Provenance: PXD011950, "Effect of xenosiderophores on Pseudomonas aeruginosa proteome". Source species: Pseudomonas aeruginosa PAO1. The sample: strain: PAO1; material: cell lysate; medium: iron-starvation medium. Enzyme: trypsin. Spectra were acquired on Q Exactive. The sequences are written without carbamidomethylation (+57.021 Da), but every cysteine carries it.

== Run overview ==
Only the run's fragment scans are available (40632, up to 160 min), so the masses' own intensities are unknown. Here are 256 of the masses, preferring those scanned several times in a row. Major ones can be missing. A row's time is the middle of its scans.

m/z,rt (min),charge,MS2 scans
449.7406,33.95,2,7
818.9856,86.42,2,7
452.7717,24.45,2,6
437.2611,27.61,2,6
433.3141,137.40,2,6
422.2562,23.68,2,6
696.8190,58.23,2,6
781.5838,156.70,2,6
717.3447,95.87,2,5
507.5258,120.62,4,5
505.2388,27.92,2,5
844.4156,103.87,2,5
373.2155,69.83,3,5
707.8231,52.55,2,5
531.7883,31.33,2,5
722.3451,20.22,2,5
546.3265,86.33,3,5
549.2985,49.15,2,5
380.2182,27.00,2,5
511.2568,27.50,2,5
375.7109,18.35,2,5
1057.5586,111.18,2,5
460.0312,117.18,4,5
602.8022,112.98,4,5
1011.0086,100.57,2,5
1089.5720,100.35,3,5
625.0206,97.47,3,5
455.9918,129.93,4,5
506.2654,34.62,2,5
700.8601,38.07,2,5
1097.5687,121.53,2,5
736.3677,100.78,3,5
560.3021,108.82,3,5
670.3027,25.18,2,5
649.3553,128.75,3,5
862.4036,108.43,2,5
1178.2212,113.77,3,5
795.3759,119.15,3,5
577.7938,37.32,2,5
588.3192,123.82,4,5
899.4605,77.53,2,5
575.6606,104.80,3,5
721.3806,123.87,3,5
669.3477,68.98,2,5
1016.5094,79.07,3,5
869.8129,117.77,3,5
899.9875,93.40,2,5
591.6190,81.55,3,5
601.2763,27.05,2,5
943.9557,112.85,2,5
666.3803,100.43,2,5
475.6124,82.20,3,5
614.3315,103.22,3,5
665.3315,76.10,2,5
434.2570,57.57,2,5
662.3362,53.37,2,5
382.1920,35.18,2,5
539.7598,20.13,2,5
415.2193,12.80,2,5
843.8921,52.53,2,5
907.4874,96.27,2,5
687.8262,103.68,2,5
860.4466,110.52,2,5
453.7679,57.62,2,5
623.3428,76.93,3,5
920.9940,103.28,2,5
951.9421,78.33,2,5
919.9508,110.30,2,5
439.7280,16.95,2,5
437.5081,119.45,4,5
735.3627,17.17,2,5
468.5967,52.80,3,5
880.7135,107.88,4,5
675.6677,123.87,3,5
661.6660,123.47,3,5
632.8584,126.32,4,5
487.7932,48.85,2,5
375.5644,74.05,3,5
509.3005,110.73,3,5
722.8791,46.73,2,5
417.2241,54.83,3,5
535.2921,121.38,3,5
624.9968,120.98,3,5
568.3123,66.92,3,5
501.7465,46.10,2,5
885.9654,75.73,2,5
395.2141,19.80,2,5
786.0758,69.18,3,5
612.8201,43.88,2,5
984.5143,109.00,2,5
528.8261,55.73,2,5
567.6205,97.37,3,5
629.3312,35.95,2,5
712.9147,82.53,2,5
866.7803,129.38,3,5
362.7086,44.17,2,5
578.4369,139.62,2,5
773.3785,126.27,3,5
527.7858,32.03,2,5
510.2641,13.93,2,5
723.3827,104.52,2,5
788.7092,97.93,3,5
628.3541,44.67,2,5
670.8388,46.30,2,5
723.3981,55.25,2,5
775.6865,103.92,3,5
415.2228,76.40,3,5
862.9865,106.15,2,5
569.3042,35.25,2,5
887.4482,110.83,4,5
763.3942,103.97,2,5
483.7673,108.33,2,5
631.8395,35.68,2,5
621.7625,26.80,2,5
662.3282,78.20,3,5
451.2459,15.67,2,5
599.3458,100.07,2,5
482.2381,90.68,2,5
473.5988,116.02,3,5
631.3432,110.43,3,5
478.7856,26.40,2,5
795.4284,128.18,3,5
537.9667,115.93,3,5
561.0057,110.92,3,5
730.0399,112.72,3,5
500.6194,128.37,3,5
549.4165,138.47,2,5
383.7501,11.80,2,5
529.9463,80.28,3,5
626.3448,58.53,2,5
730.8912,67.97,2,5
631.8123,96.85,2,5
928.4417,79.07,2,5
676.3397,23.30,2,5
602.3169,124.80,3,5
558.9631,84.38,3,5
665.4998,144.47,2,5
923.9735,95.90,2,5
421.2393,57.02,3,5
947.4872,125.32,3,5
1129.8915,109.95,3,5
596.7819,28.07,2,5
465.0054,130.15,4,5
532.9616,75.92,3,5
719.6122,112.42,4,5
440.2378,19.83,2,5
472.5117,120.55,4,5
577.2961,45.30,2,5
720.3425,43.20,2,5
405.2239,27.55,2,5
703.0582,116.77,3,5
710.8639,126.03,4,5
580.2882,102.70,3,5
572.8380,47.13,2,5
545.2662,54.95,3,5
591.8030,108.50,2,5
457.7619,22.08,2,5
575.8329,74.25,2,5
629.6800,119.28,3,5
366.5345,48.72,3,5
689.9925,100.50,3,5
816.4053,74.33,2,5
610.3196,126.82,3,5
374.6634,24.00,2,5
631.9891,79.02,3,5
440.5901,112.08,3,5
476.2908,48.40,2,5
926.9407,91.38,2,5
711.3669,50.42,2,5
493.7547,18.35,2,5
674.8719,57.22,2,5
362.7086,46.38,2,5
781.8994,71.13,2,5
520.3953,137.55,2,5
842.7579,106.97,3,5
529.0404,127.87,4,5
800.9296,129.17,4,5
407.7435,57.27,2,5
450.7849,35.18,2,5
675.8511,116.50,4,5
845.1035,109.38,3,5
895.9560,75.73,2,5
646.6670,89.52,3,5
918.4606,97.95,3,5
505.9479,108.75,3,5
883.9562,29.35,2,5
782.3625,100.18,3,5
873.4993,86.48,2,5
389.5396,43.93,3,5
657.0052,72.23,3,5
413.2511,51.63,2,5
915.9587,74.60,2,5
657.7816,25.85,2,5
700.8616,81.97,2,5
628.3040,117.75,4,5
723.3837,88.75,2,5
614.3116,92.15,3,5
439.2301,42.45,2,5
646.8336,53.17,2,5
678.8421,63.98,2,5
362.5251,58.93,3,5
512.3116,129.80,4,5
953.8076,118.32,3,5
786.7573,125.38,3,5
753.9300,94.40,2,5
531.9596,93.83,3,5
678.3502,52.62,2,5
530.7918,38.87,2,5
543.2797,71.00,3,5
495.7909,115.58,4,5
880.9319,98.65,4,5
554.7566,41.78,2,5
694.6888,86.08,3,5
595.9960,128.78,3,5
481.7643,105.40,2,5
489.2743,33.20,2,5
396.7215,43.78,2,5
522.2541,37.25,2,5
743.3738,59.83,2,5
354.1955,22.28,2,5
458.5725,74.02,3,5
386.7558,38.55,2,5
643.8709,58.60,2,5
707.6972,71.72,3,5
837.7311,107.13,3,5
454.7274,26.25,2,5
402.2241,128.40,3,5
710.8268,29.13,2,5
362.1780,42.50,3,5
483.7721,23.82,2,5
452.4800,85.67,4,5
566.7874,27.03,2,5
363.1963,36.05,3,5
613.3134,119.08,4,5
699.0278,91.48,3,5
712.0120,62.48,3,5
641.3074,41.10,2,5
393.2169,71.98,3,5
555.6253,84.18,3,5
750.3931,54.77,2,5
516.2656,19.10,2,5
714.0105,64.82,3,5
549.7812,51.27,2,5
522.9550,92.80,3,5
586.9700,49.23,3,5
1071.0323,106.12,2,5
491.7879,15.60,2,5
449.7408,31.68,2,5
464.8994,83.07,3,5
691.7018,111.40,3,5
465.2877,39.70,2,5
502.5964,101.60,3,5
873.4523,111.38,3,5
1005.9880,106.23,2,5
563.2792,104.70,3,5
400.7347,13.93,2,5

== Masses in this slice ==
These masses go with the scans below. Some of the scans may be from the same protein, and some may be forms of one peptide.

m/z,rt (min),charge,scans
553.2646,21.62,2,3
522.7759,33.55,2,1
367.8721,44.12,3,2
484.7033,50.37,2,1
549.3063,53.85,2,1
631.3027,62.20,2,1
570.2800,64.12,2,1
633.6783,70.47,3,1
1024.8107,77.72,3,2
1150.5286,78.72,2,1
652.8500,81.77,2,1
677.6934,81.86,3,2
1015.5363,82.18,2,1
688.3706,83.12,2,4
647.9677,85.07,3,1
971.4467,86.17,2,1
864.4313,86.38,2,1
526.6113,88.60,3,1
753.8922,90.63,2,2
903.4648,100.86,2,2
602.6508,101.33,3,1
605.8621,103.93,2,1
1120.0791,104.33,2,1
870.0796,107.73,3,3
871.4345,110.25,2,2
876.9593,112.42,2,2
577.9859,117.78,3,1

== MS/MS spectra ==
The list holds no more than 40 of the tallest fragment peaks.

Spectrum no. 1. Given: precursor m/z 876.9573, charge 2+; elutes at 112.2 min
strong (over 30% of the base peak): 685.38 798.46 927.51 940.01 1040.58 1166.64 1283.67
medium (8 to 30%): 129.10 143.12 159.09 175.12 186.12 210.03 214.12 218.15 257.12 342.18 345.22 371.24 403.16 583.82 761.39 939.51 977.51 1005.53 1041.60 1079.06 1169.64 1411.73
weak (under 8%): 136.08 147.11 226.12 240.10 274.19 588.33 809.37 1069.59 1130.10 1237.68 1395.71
Ions assigned:
175.12: y1
274.19: y2
345.22: y3
588.33: y5
685.38: y6
798.46: y7
927.51: y8
1040.58: y9
1169.64: y10
1283.67: y11
1411.73: y12
214.12: b2
342.18: b3
761.39: y13-H2O++
809.37: b7-NH3
186.12: a2
257.12: int QQ
159.09: imm(W)
What it could be:
1. NVQQNELELPGWAVR: confident
Source protein: DUF3999 domain-containing protein (PA5113, Q9HU71)

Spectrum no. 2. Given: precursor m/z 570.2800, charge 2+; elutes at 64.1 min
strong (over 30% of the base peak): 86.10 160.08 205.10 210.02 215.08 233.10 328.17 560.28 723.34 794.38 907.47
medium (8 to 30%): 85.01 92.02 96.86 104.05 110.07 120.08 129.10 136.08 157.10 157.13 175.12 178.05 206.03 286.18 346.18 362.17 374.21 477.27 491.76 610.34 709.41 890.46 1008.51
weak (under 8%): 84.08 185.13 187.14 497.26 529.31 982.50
Ions assigned:
175.12: y1
374.21: y3
560.28: y5
723.34: y6
362.17: y6++
794.38: y7
907.47: y8
1008.51: y9
233.10: b2
346.18: b3
215.08: b2-H2O
328.17: b3-H2O
205.10: a2
157.13: int LA-CO
185.13: int LA
286.18: int TLA
86.10: imm(L/I)
104.05: imm(M)
136.08: imm(Y)
What it could be:
1. MTLAYGEQAR: confident
Source protein: Probable chemotaxis transducer (PA4915, Q9HUP8)

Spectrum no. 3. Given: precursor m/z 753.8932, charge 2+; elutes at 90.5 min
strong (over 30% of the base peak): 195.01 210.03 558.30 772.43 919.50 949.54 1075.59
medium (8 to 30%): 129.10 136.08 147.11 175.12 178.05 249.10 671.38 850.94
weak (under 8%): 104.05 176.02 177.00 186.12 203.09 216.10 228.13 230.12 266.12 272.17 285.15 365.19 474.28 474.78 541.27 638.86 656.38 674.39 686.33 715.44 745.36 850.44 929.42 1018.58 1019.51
Ions assigned:
175.12: y1
558.30: y5
671.38: y6
772.43: y7
919.50: y8
1018.58: y9
1075.59: y10
203.09: b2
285.15: int QGV
104.05: imm(M)
What it could be:
1. MATQGVFTLPANTR: confident
Source protein: Fucose-binding lectin PA-IIL (lecB, Q9HYN5)

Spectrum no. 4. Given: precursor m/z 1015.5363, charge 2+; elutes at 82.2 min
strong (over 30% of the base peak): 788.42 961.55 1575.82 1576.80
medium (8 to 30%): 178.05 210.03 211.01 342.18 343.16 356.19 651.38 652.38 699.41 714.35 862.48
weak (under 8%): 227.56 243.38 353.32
Ions assigned:
699.41: y7
862.48: y8
961.55: y9
1575.82: y15
788.42: y15++
356.19: b4
What it could be:
1. AINGVPASEMVVYPAKGQAK: fairly confident
Source protein: Thiol:disulfide interchange protein (dsbC, G3XD17)

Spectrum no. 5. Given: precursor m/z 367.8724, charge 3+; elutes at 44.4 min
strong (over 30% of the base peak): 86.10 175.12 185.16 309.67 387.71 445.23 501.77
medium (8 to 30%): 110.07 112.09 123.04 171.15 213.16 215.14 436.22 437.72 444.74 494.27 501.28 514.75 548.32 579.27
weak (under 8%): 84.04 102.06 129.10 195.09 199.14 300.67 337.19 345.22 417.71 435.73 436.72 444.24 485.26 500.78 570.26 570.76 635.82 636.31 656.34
Ions assigned:
175.12: y1
337.19: y6++
387.71: y7++
445.23: y8++
501.77: y9++
213.16: b2
656.34: y6-NH3
436.22: y8-H2O++
436.72: y8-NH3++
185.16: a2
86.10: imm(L/I)
112.09: imm(R-NH3)
What it could be:
1. VLDTGGRIDR: fairly confident
Source protein: Large ribosomal subunit protein bL31 (rpmE, Q9HUD0)

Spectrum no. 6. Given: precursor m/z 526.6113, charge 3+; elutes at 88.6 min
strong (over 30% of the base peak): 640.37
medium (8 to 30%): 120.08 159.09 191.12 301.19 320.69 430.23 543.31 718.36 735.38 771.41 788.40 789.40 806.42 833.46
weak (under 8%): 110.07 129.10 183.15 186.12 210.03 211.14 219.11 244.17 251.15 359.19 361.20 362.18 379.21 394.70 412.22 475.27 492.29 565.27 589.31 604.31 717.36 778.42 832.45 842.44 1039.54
Ions assigned:
244.17: y2
301.19: y3
430.23: y4
543.31: y5
640.37: y6
320.69: y6++
771.41: y7
842.44: y8
379.21: b3
492.29: b4
735.38: b7
806.42: b8
129.10: y1-H2O
412.22: y4-H2O
361.20: b3-H2O
362.18: b3-NH3
475.27: b4-NH3
589.31: b6-NH3
717.36: b7-H2O
718.36: b7-NH3
359.19: b7-H2O++
788.40: b8-H2O
789.40: b8-NH3
394.70: b8-H2O++
778.42: a8
183.15: int PL-CO
211.14: int PL
251.15: int IH
110.07: imm(H)
What it could be:
1. QIHIGGEAMPLEGPK isolated at M+1: fairly confident
Source protein: PvdJ (pvdJ, Q9I181)

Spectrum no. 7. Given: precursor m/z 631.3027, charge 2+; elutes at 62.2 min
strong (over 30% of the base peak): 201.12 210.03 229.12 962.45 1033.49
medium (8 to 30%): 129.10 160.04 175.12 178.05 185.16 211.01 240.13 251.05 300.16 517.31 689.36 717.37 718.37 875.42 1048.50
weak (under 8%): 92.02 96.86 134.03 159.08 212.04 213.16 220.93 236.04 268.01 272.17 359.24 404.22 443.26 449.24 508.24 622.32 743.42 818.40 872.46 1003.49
Ions assigned:
175.12: y1
404.22: y3
517.31: y4
689.36: y6
818.40: y7
875.42: y8
962.45: y9
1033.49: y10
229.12: b2
300.16: b3
508.24: y10-H2O++
201.12: a2
159.08: int AS
What it could be:
1. DIASGEGDLTQR: confident
Source protein: Methyl-accepting chemotaxis protein TlpQ (tlpQ, Q9I0I4)

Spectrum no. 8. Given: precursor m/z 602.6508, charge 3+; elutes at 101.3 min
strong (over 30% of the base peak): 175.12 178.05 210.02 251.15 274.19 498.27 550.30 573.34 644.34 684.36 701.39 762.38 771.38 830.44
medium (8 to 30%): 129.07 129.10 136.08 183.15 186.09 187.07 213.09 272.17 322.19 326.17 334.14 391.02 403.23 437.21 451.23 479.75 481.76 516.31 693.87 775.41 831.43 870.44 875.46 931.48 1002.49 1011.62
Ions assigned:
175.12: y1
274.19: y2
403.23: y3
516.31: y4
573.34: y5
701.39: y6
830.44: y7
931.48: y8
251.15: b2
322.19: b3
451.23: b4
550.30: b5
762.38: b7
875.46: b8
479.75: b9-H2O++
186.09: int QG
213.09: int PD
326.17: int EVP
437.21: int HAEV
What it could be:
1. LHAEVPDLTEQGIEVR: confident
Source protein: Thiol:disulfide interchange protein (dsbC, G3XD17)

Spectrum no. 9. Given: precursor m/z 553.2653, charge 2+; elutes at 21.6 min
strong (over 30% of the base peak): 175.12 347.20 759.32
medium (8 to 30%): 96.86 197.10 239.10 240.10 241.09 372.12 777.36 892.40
Ions assigned:
175.12: y1
347.20: y3
892.40: y8
759.32: b7
197.10: b2-NH3
What it could be:
1. GRDEVSDTAR: leaning
Source protein: Probable chemotaxis transducer (PA4915, Q9HUP8), if the peptide is right

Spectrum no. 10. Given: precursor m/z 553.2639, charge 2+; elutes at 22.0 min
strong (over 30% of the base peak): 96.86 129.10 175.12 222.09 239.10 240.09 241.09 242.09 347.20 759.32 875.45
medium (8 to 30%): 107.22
Ions assigned:
175.12: y1
347.20: y3
759.32: b7
What it could be:
1. GRDEVSDTAR: tentative
Source protein: Probable chemotaxis transducer (PA4915, Q9HUP8), if the peptide is right

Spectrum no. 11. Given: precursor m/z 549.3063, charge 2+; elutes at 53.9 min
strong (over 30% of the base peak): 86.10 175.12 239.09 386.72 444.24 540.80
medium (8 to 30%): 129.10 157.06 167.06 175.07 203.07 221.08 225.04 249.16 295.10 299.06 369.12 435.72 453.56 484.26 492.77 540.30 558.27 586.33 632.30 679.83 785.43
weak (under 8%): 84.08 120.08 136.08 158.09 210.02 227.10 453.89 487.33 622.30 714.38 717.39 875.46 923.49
Ions assigned:
175.12: y1
586.33: y6
714.38: y7
785.43: y8
923.49: b10
158.09: y1-NH3
540.30: prec-H2O++
540.80: prec-NH3++
86.10: imm(L/I)
What it could be:
1. QALAQGGSLPR: fairly confident
Source protein: DUF2868 domain-containing protein (PA0345, Q9I6E8)

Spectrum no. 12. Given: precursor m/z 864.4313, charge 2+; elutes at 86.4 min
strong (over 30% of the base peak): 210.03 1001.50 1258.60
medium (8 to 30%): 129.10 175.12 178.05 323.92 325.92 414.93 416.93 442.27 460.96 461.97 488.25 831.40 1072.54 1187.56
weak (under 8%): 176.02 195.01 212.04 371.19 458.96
Ions assigned:
175.12: y1
488.25: y4
831.40: y7
1001.50: y9
1072.54: y10
1187.56: y11
1258.60: y12
371.19: b4
What it could be:
1. LAEGVADAGILDDGQQR: confident
Source protein: DUF2868 domain-containing protein (PA0345, Q9I6E8)

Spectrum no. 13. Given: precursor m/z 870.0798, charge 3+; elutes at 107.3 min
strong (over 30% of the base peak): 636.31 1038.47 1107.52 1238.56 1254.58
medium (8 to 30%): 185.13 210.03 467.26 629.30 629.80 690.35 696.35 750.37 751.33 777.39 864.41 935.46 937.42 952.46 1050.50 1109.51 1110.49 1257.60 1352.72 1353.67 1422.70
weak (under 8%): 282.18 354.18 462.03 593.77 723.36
Ions assigned:
690.35: y6
777.39: y7
937.42: y8
1038.47: y9
1109.51: y10
1238.56: y11
1422.70: y13
696.35: b6
593.77: b10++
1257.60: b11
629.30: b11++
750.37: b13++
1353.67: b12-NH3
864.41: prec-NH3+++
What it could be:
1. MKADIHPTYEAIEATCSCGNVIK: fairly confident
Source protein: Large ribosomal subunit protein bL31 (rpmE, Q9HUD0)

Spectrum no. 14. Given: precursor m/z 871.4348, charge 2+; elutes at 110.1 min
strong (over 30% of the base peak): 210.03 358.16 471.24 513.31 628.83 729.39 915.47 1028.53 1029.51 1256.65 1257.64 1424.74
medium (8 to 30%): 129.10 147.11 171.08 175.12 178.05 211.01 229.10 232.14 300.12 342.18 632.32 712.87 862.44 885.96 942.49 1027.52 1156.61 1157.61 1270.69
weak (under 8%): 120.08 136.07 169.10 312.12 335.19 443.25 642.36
Ions assigned:
175.12: y1
232.14: y2
513.31: y5
642.36: y6
729.39: y7
915.47: y8
1256.65: y11
628.83: y11++
1424.74: y13
712.87: y13++
171.08: b2-H2O
300.12: b3-H2O
862.44: prec-H2O++
169.10: int PA
229.10: int PM
342.18: int PMI
What it could be:
1. STEPAPMIWSEPLAGR: confident
Source protein: DUF3999 domain-containing protein (PA5113, Q9HU71)

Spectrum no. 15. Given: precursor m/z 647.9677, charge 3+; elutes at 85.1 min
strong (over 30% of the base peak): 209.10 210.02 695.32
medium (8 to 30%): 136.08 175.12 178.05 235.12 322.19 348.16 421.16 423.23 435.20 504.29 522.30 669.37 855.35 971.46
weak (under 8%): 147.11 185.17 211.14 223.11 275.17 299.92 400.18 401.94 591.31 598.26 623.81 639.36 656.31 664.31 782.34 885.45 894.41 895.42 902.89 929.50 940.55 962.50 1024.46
Ions assigned:
147.11: y1
275.17: y2
435.20: y3
598.26: y4
695.32: y5
348.16: y5++
855.35: y6
209.10: b2
322.19: b3
423.23: b4
522.30: b5
669.37: b6
885.45: b8
504.29: b5-H2O
421.16: int CPY
136.08: imm(Y)
What it could be:
1. AHITVFTDTTCPYCQK: confident
Source protein: Thiol:disulfide interchange protein (dsbC, G3XD17)

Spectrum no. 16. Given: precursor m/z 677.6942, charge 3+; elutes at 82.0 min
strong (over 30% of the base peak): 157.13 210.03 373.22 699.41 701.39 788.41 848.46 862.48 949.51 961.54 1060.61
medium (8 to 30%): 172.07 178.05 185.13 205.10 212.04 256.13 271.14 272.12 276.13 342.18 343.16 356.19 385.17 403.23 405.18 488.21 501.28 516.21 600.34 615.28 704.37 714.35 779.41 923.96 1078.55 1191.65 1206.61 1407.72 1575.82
Ions assigned:
403.23: y4
699.41: y7
862.48: y8
961.54: y9
1060.61: y10
1191.65: y11
1407.72: y13
704.37: y13++
1575.82: y15
788.41: y15++
185.13: b2
356.19: b4
779.41: y15-H2O++
157.13: a2
172.07: int NG
256.13: int PAS
271.14: int NGV
385.17: int PASE
516.21: int PASEM
615.28: int PASEMV
What it could be:
1. AINGVPASEMVVYPAKGQAK isolated at M+1: tentative
2. AIN(deam)GVPASEMVVYPAKGQAK: tentative
Deamidation and a 13C precursor both add about 1 Da.
Source protein: Thiol:disulfide interchange protein (dsbC, G3XD17)

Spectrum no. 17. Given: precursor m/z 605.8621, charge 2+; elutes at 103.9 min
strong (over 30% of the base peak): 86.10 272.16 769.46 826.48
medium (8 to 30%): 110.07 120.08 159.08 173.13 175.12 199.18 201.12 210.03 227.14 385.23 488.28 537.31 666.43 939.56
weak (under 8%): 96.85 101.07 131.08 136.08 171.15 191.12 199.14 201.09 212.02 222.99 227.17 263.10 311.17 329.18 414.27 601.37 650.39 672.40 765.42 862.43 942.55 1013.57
Ions assigned:
175.12: y1
488.28: y4
601.37: y5
672.40: y6
769.46: y7
385.23: y7++
826.48: y8
939.56: y9
159.08: b2
272.16: b3
131.08: a2
199.18: int LL-CO
227.17: int LL
86.10: imm(L/I)
What it could be:
1. SALLGPALALER: confident
Source protein: Methyl-accepting chemotaxis protein TlpQ (tlpQ, Q9I0I4)

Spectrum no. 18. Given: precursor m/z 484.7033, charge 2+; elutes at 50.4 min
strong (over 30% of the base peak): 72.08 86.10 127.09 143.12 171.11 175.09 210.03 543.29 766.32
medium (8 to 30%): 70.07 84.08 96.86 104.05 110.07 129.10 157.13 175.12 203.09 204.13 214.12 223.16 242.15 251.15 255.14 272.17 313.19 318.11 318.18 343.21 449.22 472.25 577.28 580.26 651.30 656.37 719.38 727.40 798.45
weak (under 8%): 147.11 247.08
Ions assigned:
147.11: y1
204.13: y2
318.18: y3
449.22: y4
580.26: y5
651.30: y6
766.32: y7
203.09: b2
318.11: b3
129.10: y1-H2O
175.09: a2
84.08: imm(K-NH3)
104.05: imm(M)
What it could be:
1. AMDAMMNGK: confident
Source protein: Thiol:disulfide interchange protein (dsbC, G3XD17)
Further peaks fit a co-eluting peptide: VAAAIAEAPR, 2+, precursor 484.78. Ions: b2 171.11, y1 175.12, b3 242.15, y2 272.17, b4 313.19, y3 343.21, y4 472.25, y5 543.29, y6 656.37, y8 798.45

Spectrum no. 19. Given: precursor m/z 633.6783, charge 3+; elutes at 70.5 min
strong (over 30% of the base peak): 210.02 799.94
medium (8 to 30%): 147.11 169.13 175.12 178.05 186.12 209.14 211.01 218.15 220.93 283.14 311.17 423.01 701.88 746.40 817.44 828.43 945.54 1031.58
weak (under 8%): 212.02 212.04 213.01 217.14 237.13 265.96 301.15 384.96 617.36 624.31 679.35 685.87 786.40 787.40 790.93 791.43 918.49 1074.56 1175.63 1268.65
Ions assigned:
147.11: y1
218.15: y2
617.36: y6
746.40: y7
817.44: y8
945.54: y9
1175.63: y11
701.88: y13++
799.94: y15++
301.15: b3
790.93: y15-H2O++
791.43: y15-NH3++
283.14: b3-H2O
186.12: int GK
311.17: int PVN
What it could be:
1. DGKPVNLTEKAESQAIAK: confident
Source protein: Thiol:disulfide interchange protein (dsbC, G3XD17)

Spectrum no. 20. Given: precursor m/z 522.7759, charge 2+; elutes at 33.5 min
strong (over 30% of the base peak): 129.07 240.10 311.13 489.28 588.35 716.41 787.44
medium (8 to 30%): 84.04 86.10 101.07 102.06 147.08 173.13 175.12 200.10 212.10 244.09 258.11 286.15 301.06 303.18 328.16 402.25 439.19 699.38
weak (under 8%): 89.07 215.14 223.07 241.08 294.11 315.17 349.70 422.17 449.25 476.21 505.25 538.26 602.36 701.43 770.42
Ions assigned:
175.12: y1
303.18: y2
402.25: y3
489.28: y4
588.35: y5
716.41: y6
787.44: y7
258.11: b2
286.15: y2-NH3
699.38: y6-NH3
349.70: y6-H2O++
770.42: y7-NH3
449.25: y8-H2O++
240.10: b2-H2O
241.08: b2-NH3
311.13: b3-H2O
439.19: b4-H2O
538.26: b5-H2O
102.06: a1
200.10: int QA
315.17: int QVS
328.16: int QAQ
84.04: imm(E-H2O)
101.07: imm(Q)
What it could be:
1. EQAQVSVQR: confident
Source protein: Probable chemotaxis transducer (PA4915, Q9HUP8)

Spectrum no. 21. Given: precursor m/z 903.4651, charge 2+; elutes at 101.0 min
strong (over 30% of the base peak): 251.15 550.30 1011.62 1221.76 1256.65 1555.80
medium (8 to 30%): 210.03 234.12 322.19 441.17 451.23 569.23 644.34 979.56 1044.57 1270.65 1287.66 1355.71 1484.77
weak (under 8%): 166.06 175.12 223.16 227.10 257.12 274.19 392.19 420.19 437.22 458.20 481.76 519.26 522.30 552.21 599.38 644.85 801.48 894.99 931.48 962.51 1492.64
The same neutral mass as scan 8, in a different charge state and at about the same time. The peaks in common include scan 8's b2, b3, b4, b5, y1, y2 and y8.
Ions assigned:
175.12: y1
274.19: y2
931.48: y8
1044.57: y9
1256.65: y11
1355.71: y12
1484.77: y13
1555.80: y14
251.15: b2
322.19: b3
451.23: b4
550.30: b5
223.16: a2
522.30: a5
437.22: int HAEV
What it could be:
1. LHAEVPDLTEQGIEVR: fairly confident
Source protein: Thiol:disulfide interchange protein (dsbC, G3XD17)

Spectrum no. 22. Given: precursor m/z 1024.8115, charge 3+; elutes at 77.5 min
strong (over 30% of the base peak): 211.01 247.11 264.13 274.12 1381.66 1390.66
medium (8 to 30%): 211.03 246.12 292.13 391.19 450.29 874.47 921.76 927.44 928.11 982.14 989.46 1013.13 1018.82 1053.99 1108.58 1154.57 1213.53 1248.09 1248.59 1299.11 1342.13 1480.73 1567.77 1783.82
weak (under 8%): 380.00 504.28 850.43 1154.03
Ions assigned: -
What it could be: no reliable match
Seems to contain ions of: QYPSTSTTVEGHTDSVGTDAYNQKLSER, 3+, precursor 1024.47. Ions: b2 292.13, y3 391.19, y4 504.28, y7 874.47, y12 1381.66, y13 1480.73, y14 1567.77

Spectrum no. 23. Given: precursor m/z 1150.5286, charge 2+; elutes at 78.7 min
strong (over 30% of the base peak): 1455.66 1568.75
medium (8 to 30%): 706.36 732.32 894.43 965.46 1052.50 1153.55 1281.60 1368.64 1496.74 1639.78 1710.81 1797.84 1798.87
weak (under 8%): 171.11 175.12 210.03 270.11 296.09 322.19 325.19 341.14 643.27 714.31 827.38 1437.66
Ions assigned:
175.12: y1
322.19: y2
706.36: y5
894.43: y7
965.46: y8
1052.50: y9
1153.55: y10
1281.60: y11
1368.64: y12
1455.66: y13
1568.75: y14
1639.78: y15
1710.81: y16
1797.84: y17
732.32: b8
1437.66: y13-H2O
643.27: b7-H2O
714.31: b8-H2O
827.38: b9-H2O
What it could be:
1. STADQSAAISSQTSAGMQQQFR: confident
Source protein: Methyl-accepting chemotaxis protein TlpQ (tlpQ, Q9I0I4)

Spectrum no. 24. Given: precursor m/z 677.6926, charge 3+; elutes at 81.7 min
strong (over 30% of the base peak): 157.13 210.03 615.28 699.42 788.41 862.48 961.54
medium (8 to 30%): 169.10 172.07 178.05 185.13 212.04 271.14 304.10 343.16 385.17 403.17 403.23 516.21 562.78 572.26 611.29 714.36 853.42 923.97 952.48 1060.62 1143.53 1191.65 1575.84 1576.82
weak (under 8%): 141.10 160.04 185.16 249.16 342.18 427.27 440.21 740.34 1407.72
Relative to scan 4, this peptide measures about 1.00 Da heavier. Recurring here: scan 4's y7, y8, y9, y15 and y15++.
Ions assigned:
403.23: y4
699.42: y7
862.48: y8
961.54: y9
1060.62: y10
1191.65: y11
1407.72: y13
1575.84: y15
788.41: y15++
923.97: y18++
185.13: b2
157.13: a2
141.10: int PA-CO
169.10: int PA
385.17: int PASE
615.28: int PASEMV
What it could be:
1. AIN(deam)GVPASEMVVYPAKGQAK: fairly confident
Source protein: Thiol:disulfide interchange protein (dsbC, G3XD17)

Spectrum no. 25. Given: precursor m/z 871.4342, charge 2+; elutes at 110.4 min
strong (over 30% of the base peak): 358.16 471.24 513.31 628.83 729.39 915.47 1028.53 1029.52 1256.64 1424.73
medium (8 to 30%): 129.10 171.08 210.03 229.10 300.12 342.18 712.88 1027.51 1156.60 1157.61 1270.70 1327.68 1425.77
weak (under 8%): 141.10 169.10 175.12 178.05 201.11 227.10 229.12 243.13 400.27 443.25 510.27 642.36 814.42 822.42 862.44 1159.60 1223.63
Same precursor as scan 14 and at about the same time. Shared peaks include that scan's y5, y6, y7, y8, y11, y11++, y13 and y13++.
Ions assigned:
175.12: y1
513.31: y5
642.36: y6
729.39: y7
915.47: y8
1028.53: y9
1159.60: y10
1256.64: y11
628.83: y11++
1327.68: y12
1424.73: y13
712.88: y13++
171.08: b2-H2O
300.12: b3-H2O
862.44: prec-H2O++
141.10: int PA-CO
169.10: int PA
201.11: int PM-CO
227.10: int EP
229.10: int PM
342.18: int PMI
510.27: int PAPMI
What it could be:
1. STEPAPMIWSEPLAGR: confident
Source protein: DUF3999 domain-containing protein (PA5113, Q9HU71)

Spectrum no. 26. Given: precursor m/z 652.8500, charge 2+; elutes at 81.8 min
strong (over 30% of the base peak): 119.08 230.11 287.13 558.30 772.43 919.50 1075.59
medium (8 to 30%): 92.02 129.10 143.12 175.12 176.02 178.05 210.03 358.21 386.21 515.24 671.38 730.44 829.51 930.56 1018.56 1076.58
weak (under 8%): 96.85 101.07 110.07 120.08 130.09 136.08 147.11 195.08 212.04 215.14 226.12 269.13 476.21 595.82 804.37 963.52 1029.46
Relative to scan 3, this peptide measures about 202.09 Da lighter. The peaks in common include that scan's y1, y5, y6, y7, y8, y9 and y10.
Ions assigned:
175.12: y1
558.30: y5
671.38: y6
772.43: y7
919.50: y8
1018.56: y9
1075.59: y10
230.11: b2
287.13: b3
386.21: b4
269.13: b3-H2O
358.21: a4
215.14: int TL
101.07: imm(Q)
120.08: imm(F)
What it could be:
1. TQGVFTLPANTR: confident
Source protein: Fucose-binding lectin PA-IIL (lecB, Q9HYN5)

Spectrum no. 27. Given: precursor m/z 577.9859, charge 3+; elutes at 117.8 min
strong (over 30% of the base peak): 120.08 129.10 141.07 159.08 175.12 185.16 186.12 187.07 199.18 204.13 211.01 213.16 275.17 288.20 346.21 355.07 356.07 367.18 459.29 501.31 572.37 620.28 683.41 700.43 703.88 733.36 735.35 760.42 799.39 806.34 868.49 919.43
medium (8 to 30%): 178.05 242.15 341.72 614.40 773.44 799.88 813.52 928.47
Ions assigned:
204.13: y2
275.17: y3
346.21: y4
459.29: y5
572.37: y6
700.43: y7
813.52: y8
773.44: y15++
187.07: b2
620.28: b6
806.34: b8
919.43: b9
129.10: y1-H2O
186.12: y2-H2O
683.41: y7-NH3
159.08: a2
242.15: int LQ
What it could be:
1. ADPQHAGELLQLLAAGK: confident
Source protein: Methyl-accepting chemotaxis protein TlpQ (tlpQ, Q9I0I4)

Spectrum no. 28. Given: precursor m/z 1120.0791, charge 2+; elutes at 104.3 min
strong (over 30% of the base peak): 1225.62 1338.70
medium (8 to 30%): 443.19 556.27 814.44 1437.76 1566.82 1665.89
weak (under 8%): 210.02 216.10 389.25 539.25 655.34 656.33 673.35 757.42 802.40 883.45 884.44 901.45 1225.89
Ions assigned:
389.25: y3
757.42: y7
814.44: y8
1225.62: y12
1338.70: y13
1437.76: y14
1566.82: y15
1665.89: y16
216.10: b2
673.35: b7
802.40: b8
901.45: b9
443.19: b5-H2O
556.27: b6-H2O
655.34: b7-H2O
656.33: b7-NH3
883.45: b9-H2O
884.44: b9-NH3
What it could be:
1. NTSGTIVEVLPENAGPAAETLR: fairly confident
Source protein: DUF3999 domain-containing protein (PA5113, Q9HU71)

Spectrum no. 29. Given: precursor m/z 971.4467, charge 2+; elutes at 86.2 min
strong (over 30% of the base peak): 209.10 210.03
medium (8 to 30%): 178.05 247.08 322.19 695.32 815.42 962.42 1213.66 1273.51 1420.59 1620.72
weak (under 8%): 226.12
Same neutral mass as scan 15, at another charge. The peaks in common include that scan's b2, b3 and y5.
Ions assigned:
695.32: y5
1273.51: y10
1420.59: y11
1620.72: y13
209.10: b2
322.19: b3
What it could be:
1. AHITVFTDTTCPYCQK: fairly confident
Source protein: Thiol:disulfide interchange protein (dsbC, G3XD17)

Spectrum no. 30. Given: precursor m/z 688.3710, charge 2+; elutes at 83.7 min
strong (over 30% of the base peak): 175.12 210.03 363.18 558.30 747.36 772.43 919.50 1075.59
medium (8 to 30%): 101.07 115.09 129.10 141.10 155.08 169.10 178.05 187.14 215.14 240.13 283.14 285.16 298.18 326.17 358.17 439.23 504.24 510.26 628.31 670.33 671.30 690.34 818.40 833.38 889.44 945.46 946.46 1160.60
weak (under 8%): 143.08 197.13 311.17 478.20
Compared with scan 26, the neutral mass is about 71.04 Da heavier. Recurring here: scan 26's y1, y5, y7, y8 and y10. Moved by the same mass: scan 26's b3 to 358.17 (b4 here).
Ions assigned:
175.12: y1
558.30: y5
772.43: y7
919.50: y8
1075.59: y10
358.17: b4
155.08: b2-H2O
283.14: b3-H2O
439.23: b5-H2O
285.16: int QGV
101.07: imm(Q)
What it could be:
1. ATQGVFTLPANTR: confident
Source protein: Fucose-binding lectin PA-IIL (lecB, Q9HYN5)

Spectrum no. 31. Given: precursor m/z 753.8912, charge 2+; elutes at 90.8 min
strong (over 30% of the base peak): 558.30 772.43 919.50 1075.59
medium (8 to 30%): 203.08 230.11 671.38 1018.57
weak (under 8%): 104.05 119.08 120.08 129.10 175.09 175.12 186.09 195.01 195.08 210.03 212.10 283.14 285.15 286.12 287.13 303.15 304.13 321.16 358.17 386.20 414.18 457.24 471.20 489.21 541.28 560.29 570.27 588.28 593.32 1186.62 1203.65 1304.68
Same precursor as scan 3 and at about the same time. The peaks in common include scan 3's b2, y1, y5, y6, y7, y8, y9 and y10.
Ions assigned:
175.12: y1
558.30: y5
671.38: y6
772.43: y7
919.50: y8
1018.57: y9
1075.59: y10
1203.65: y11
203.08: b2
304.13: b3
489.21: b5
588.28: b6
541.28: y5-NH3
1186.62: y11-NH3
593.32: y11-H2O++
286.12: b3-H2O
414.18: b4-H2O
471.20: b5-H2O
570.27: b6-H2O
175.09: a2
560.29: a6
186.09: int QG
212.10: int TQ-H2O
230.11: int TQ
283.14: int PAN
285.15: int QGV
287.13: int TQG
358.17: int ATQG
386.20: int TQGV
104.05: imm(M)
120.08: imm(F)
What it could be:
1. MATQGVFTLPANTR: confident
Source protein: Fucose-binding lectin PA-IIL (lecB, Q9HYN5)

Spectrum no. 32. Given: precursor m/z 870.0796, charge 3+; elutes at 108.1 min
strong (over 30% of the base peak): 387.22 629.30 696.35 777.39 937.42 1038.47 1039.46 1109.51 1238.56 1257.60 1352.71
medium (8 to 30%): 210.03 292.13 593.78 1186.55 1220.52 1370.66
Same precursor as scan 13. The peaks in common include that scan's b10++, b11, b11++, y7, y8, y9, y10 and y11.
Ions assigned:
777.39: y7
937.42: y8
1038.47: y9
1109.51: y10
1238.56: y11
696.35: b6
1186.55: b10
593.78: b10++
1257.60: b11
629.30: b11++
What it could be:
1. MKADIHPTYEAIEATCSCGNVIK: fairly confident
Source protein: Large ribosomal subunit protein bL31 (rpmE, Q9HUD0)

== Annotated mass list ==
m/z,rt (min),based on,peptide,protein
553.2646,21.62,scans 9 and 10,GRDEVSDTAR (uncertain),"Probable chemotaxis transducer (Q9HUP8), if the peptide is right"
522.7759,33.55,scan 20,EQAQVSVQR,Probable chemotaxis transducer (Q9HUP8)
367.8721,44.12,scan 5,VLDTGGRIDR,rpmE
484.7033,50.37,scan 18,AMDAMMNGK,dsbC
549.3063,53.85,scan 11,QALAQGGSLPR,DUF2868 domain-containing protein (Q9I6E8)
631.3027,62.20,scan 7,DIASGEGDLTQR,tlpQ
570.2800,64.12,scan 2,MTLAYGEQAR,Probable chemotaxis transducer (Q9HUP8)
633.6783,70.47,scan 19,DGKPVNLTEKAESQAIAK,dsbC
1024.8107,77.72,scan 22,no label,-
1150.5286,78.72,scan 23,STADQSAAISSQTSAGMQQQFR,tlpQ
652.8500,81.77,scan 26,TQGVFTLPANTR,lecB
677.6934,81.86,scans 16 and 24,AIN(deam)GVPASEMVVYPAKGQAK,dsbC
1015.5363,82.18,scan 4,AINGVPASEMVVYPAKGQAK,dsbC
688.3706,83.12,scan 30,ATQGVFTLPANTR,lecB
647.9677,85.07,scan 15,AHITVFTDTTCPYCQK,dsbC
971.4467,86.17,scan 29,AHITVFTDTTCPYCQK,dsbC
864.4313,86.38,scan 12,LAEGVADAGILDDGQQR,DUF2868 domain-containing protein (Q9I6E8)
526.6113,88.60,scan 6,QIHIGGEAMPLEGPK isolated at M+1,pvdJ
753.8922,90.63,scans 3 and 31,MATQGVFTLPANTR,lecB
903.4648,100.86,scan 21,LHAEVPDLTEQGIEVR,dsbC
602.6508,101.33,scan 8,LHAEVPDLTEQGIEVR,dsbC
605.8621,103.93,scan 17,SALLGPALALER,tlpQ
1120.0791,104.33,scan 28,NTSGTIVEVLPENAGPAAETLR,DUF3999 domain-containing protein (Q9HU71)
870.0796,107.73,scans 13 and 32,MKADIHPTYEAIEATCSCGNVIK,rpmE
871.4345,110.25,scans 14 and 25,STEPAPMIWSEPLAGR,DUF3999 domain-containing protein (Q9HU71)
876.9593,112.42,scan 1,NVQQNELELPGWAVR,DUF3999 domain-containing protein (Q9HU71)
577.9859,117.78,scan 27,ADPQHAGELLQLLAAGK,tlpQ

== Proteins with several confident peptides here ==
- Scans 1, 14, 25 and 28: 3 peptides of DUF3999 domain-containing protein (PA5113, Q9HU71). These scans cover residues 120-141, 239-254 and 325-339 of its 464 residues.
- Scans 2 and 20: 2 peptides of Probable chemotaxis transducer (PA4915, Q9HUP8). These scans cover residues 126-135 and 450-458 of its 541 residues. Scans 9 and 10 may belong here too.
- Scans 3, 26, 30 and 31: 3 peptides of Fucose-binding lectin PA-IIL (lecB, Q9HYN5). These scans cover residues 1-14 of its 115 residues.
- Scans 4, 8, 15, 16, 18, 19, 21, 24 and 29: 5 peptides of Thiol:disulfide interchange protein (dsbC, G3XD17). These scans cover residues 82-151 and 180-188 of its 242 residues.
- Scans 5, 13 and 32: 2 peptides of Large ribosomal subunit protein bL31 (rpmE, Q9HUD0). These scans cover residues 1-23 and 50-59 of its 71 residues.
- Scans 7, 17, 23 and 27: 4 peptides of Methyl-accepting chemotaxis protein TlpQ (tlpQ, Q9I0I4). These scans cover residues 289-305, 339-350, 398-409 and 448-469 of its 714 residues.
- Scans 11 and 12: 2 peptides of DUF2868 domain-containing protein (PA0345, Q9I6E8). These scans cover residues 36-46 and 356-372 of its 461 residues.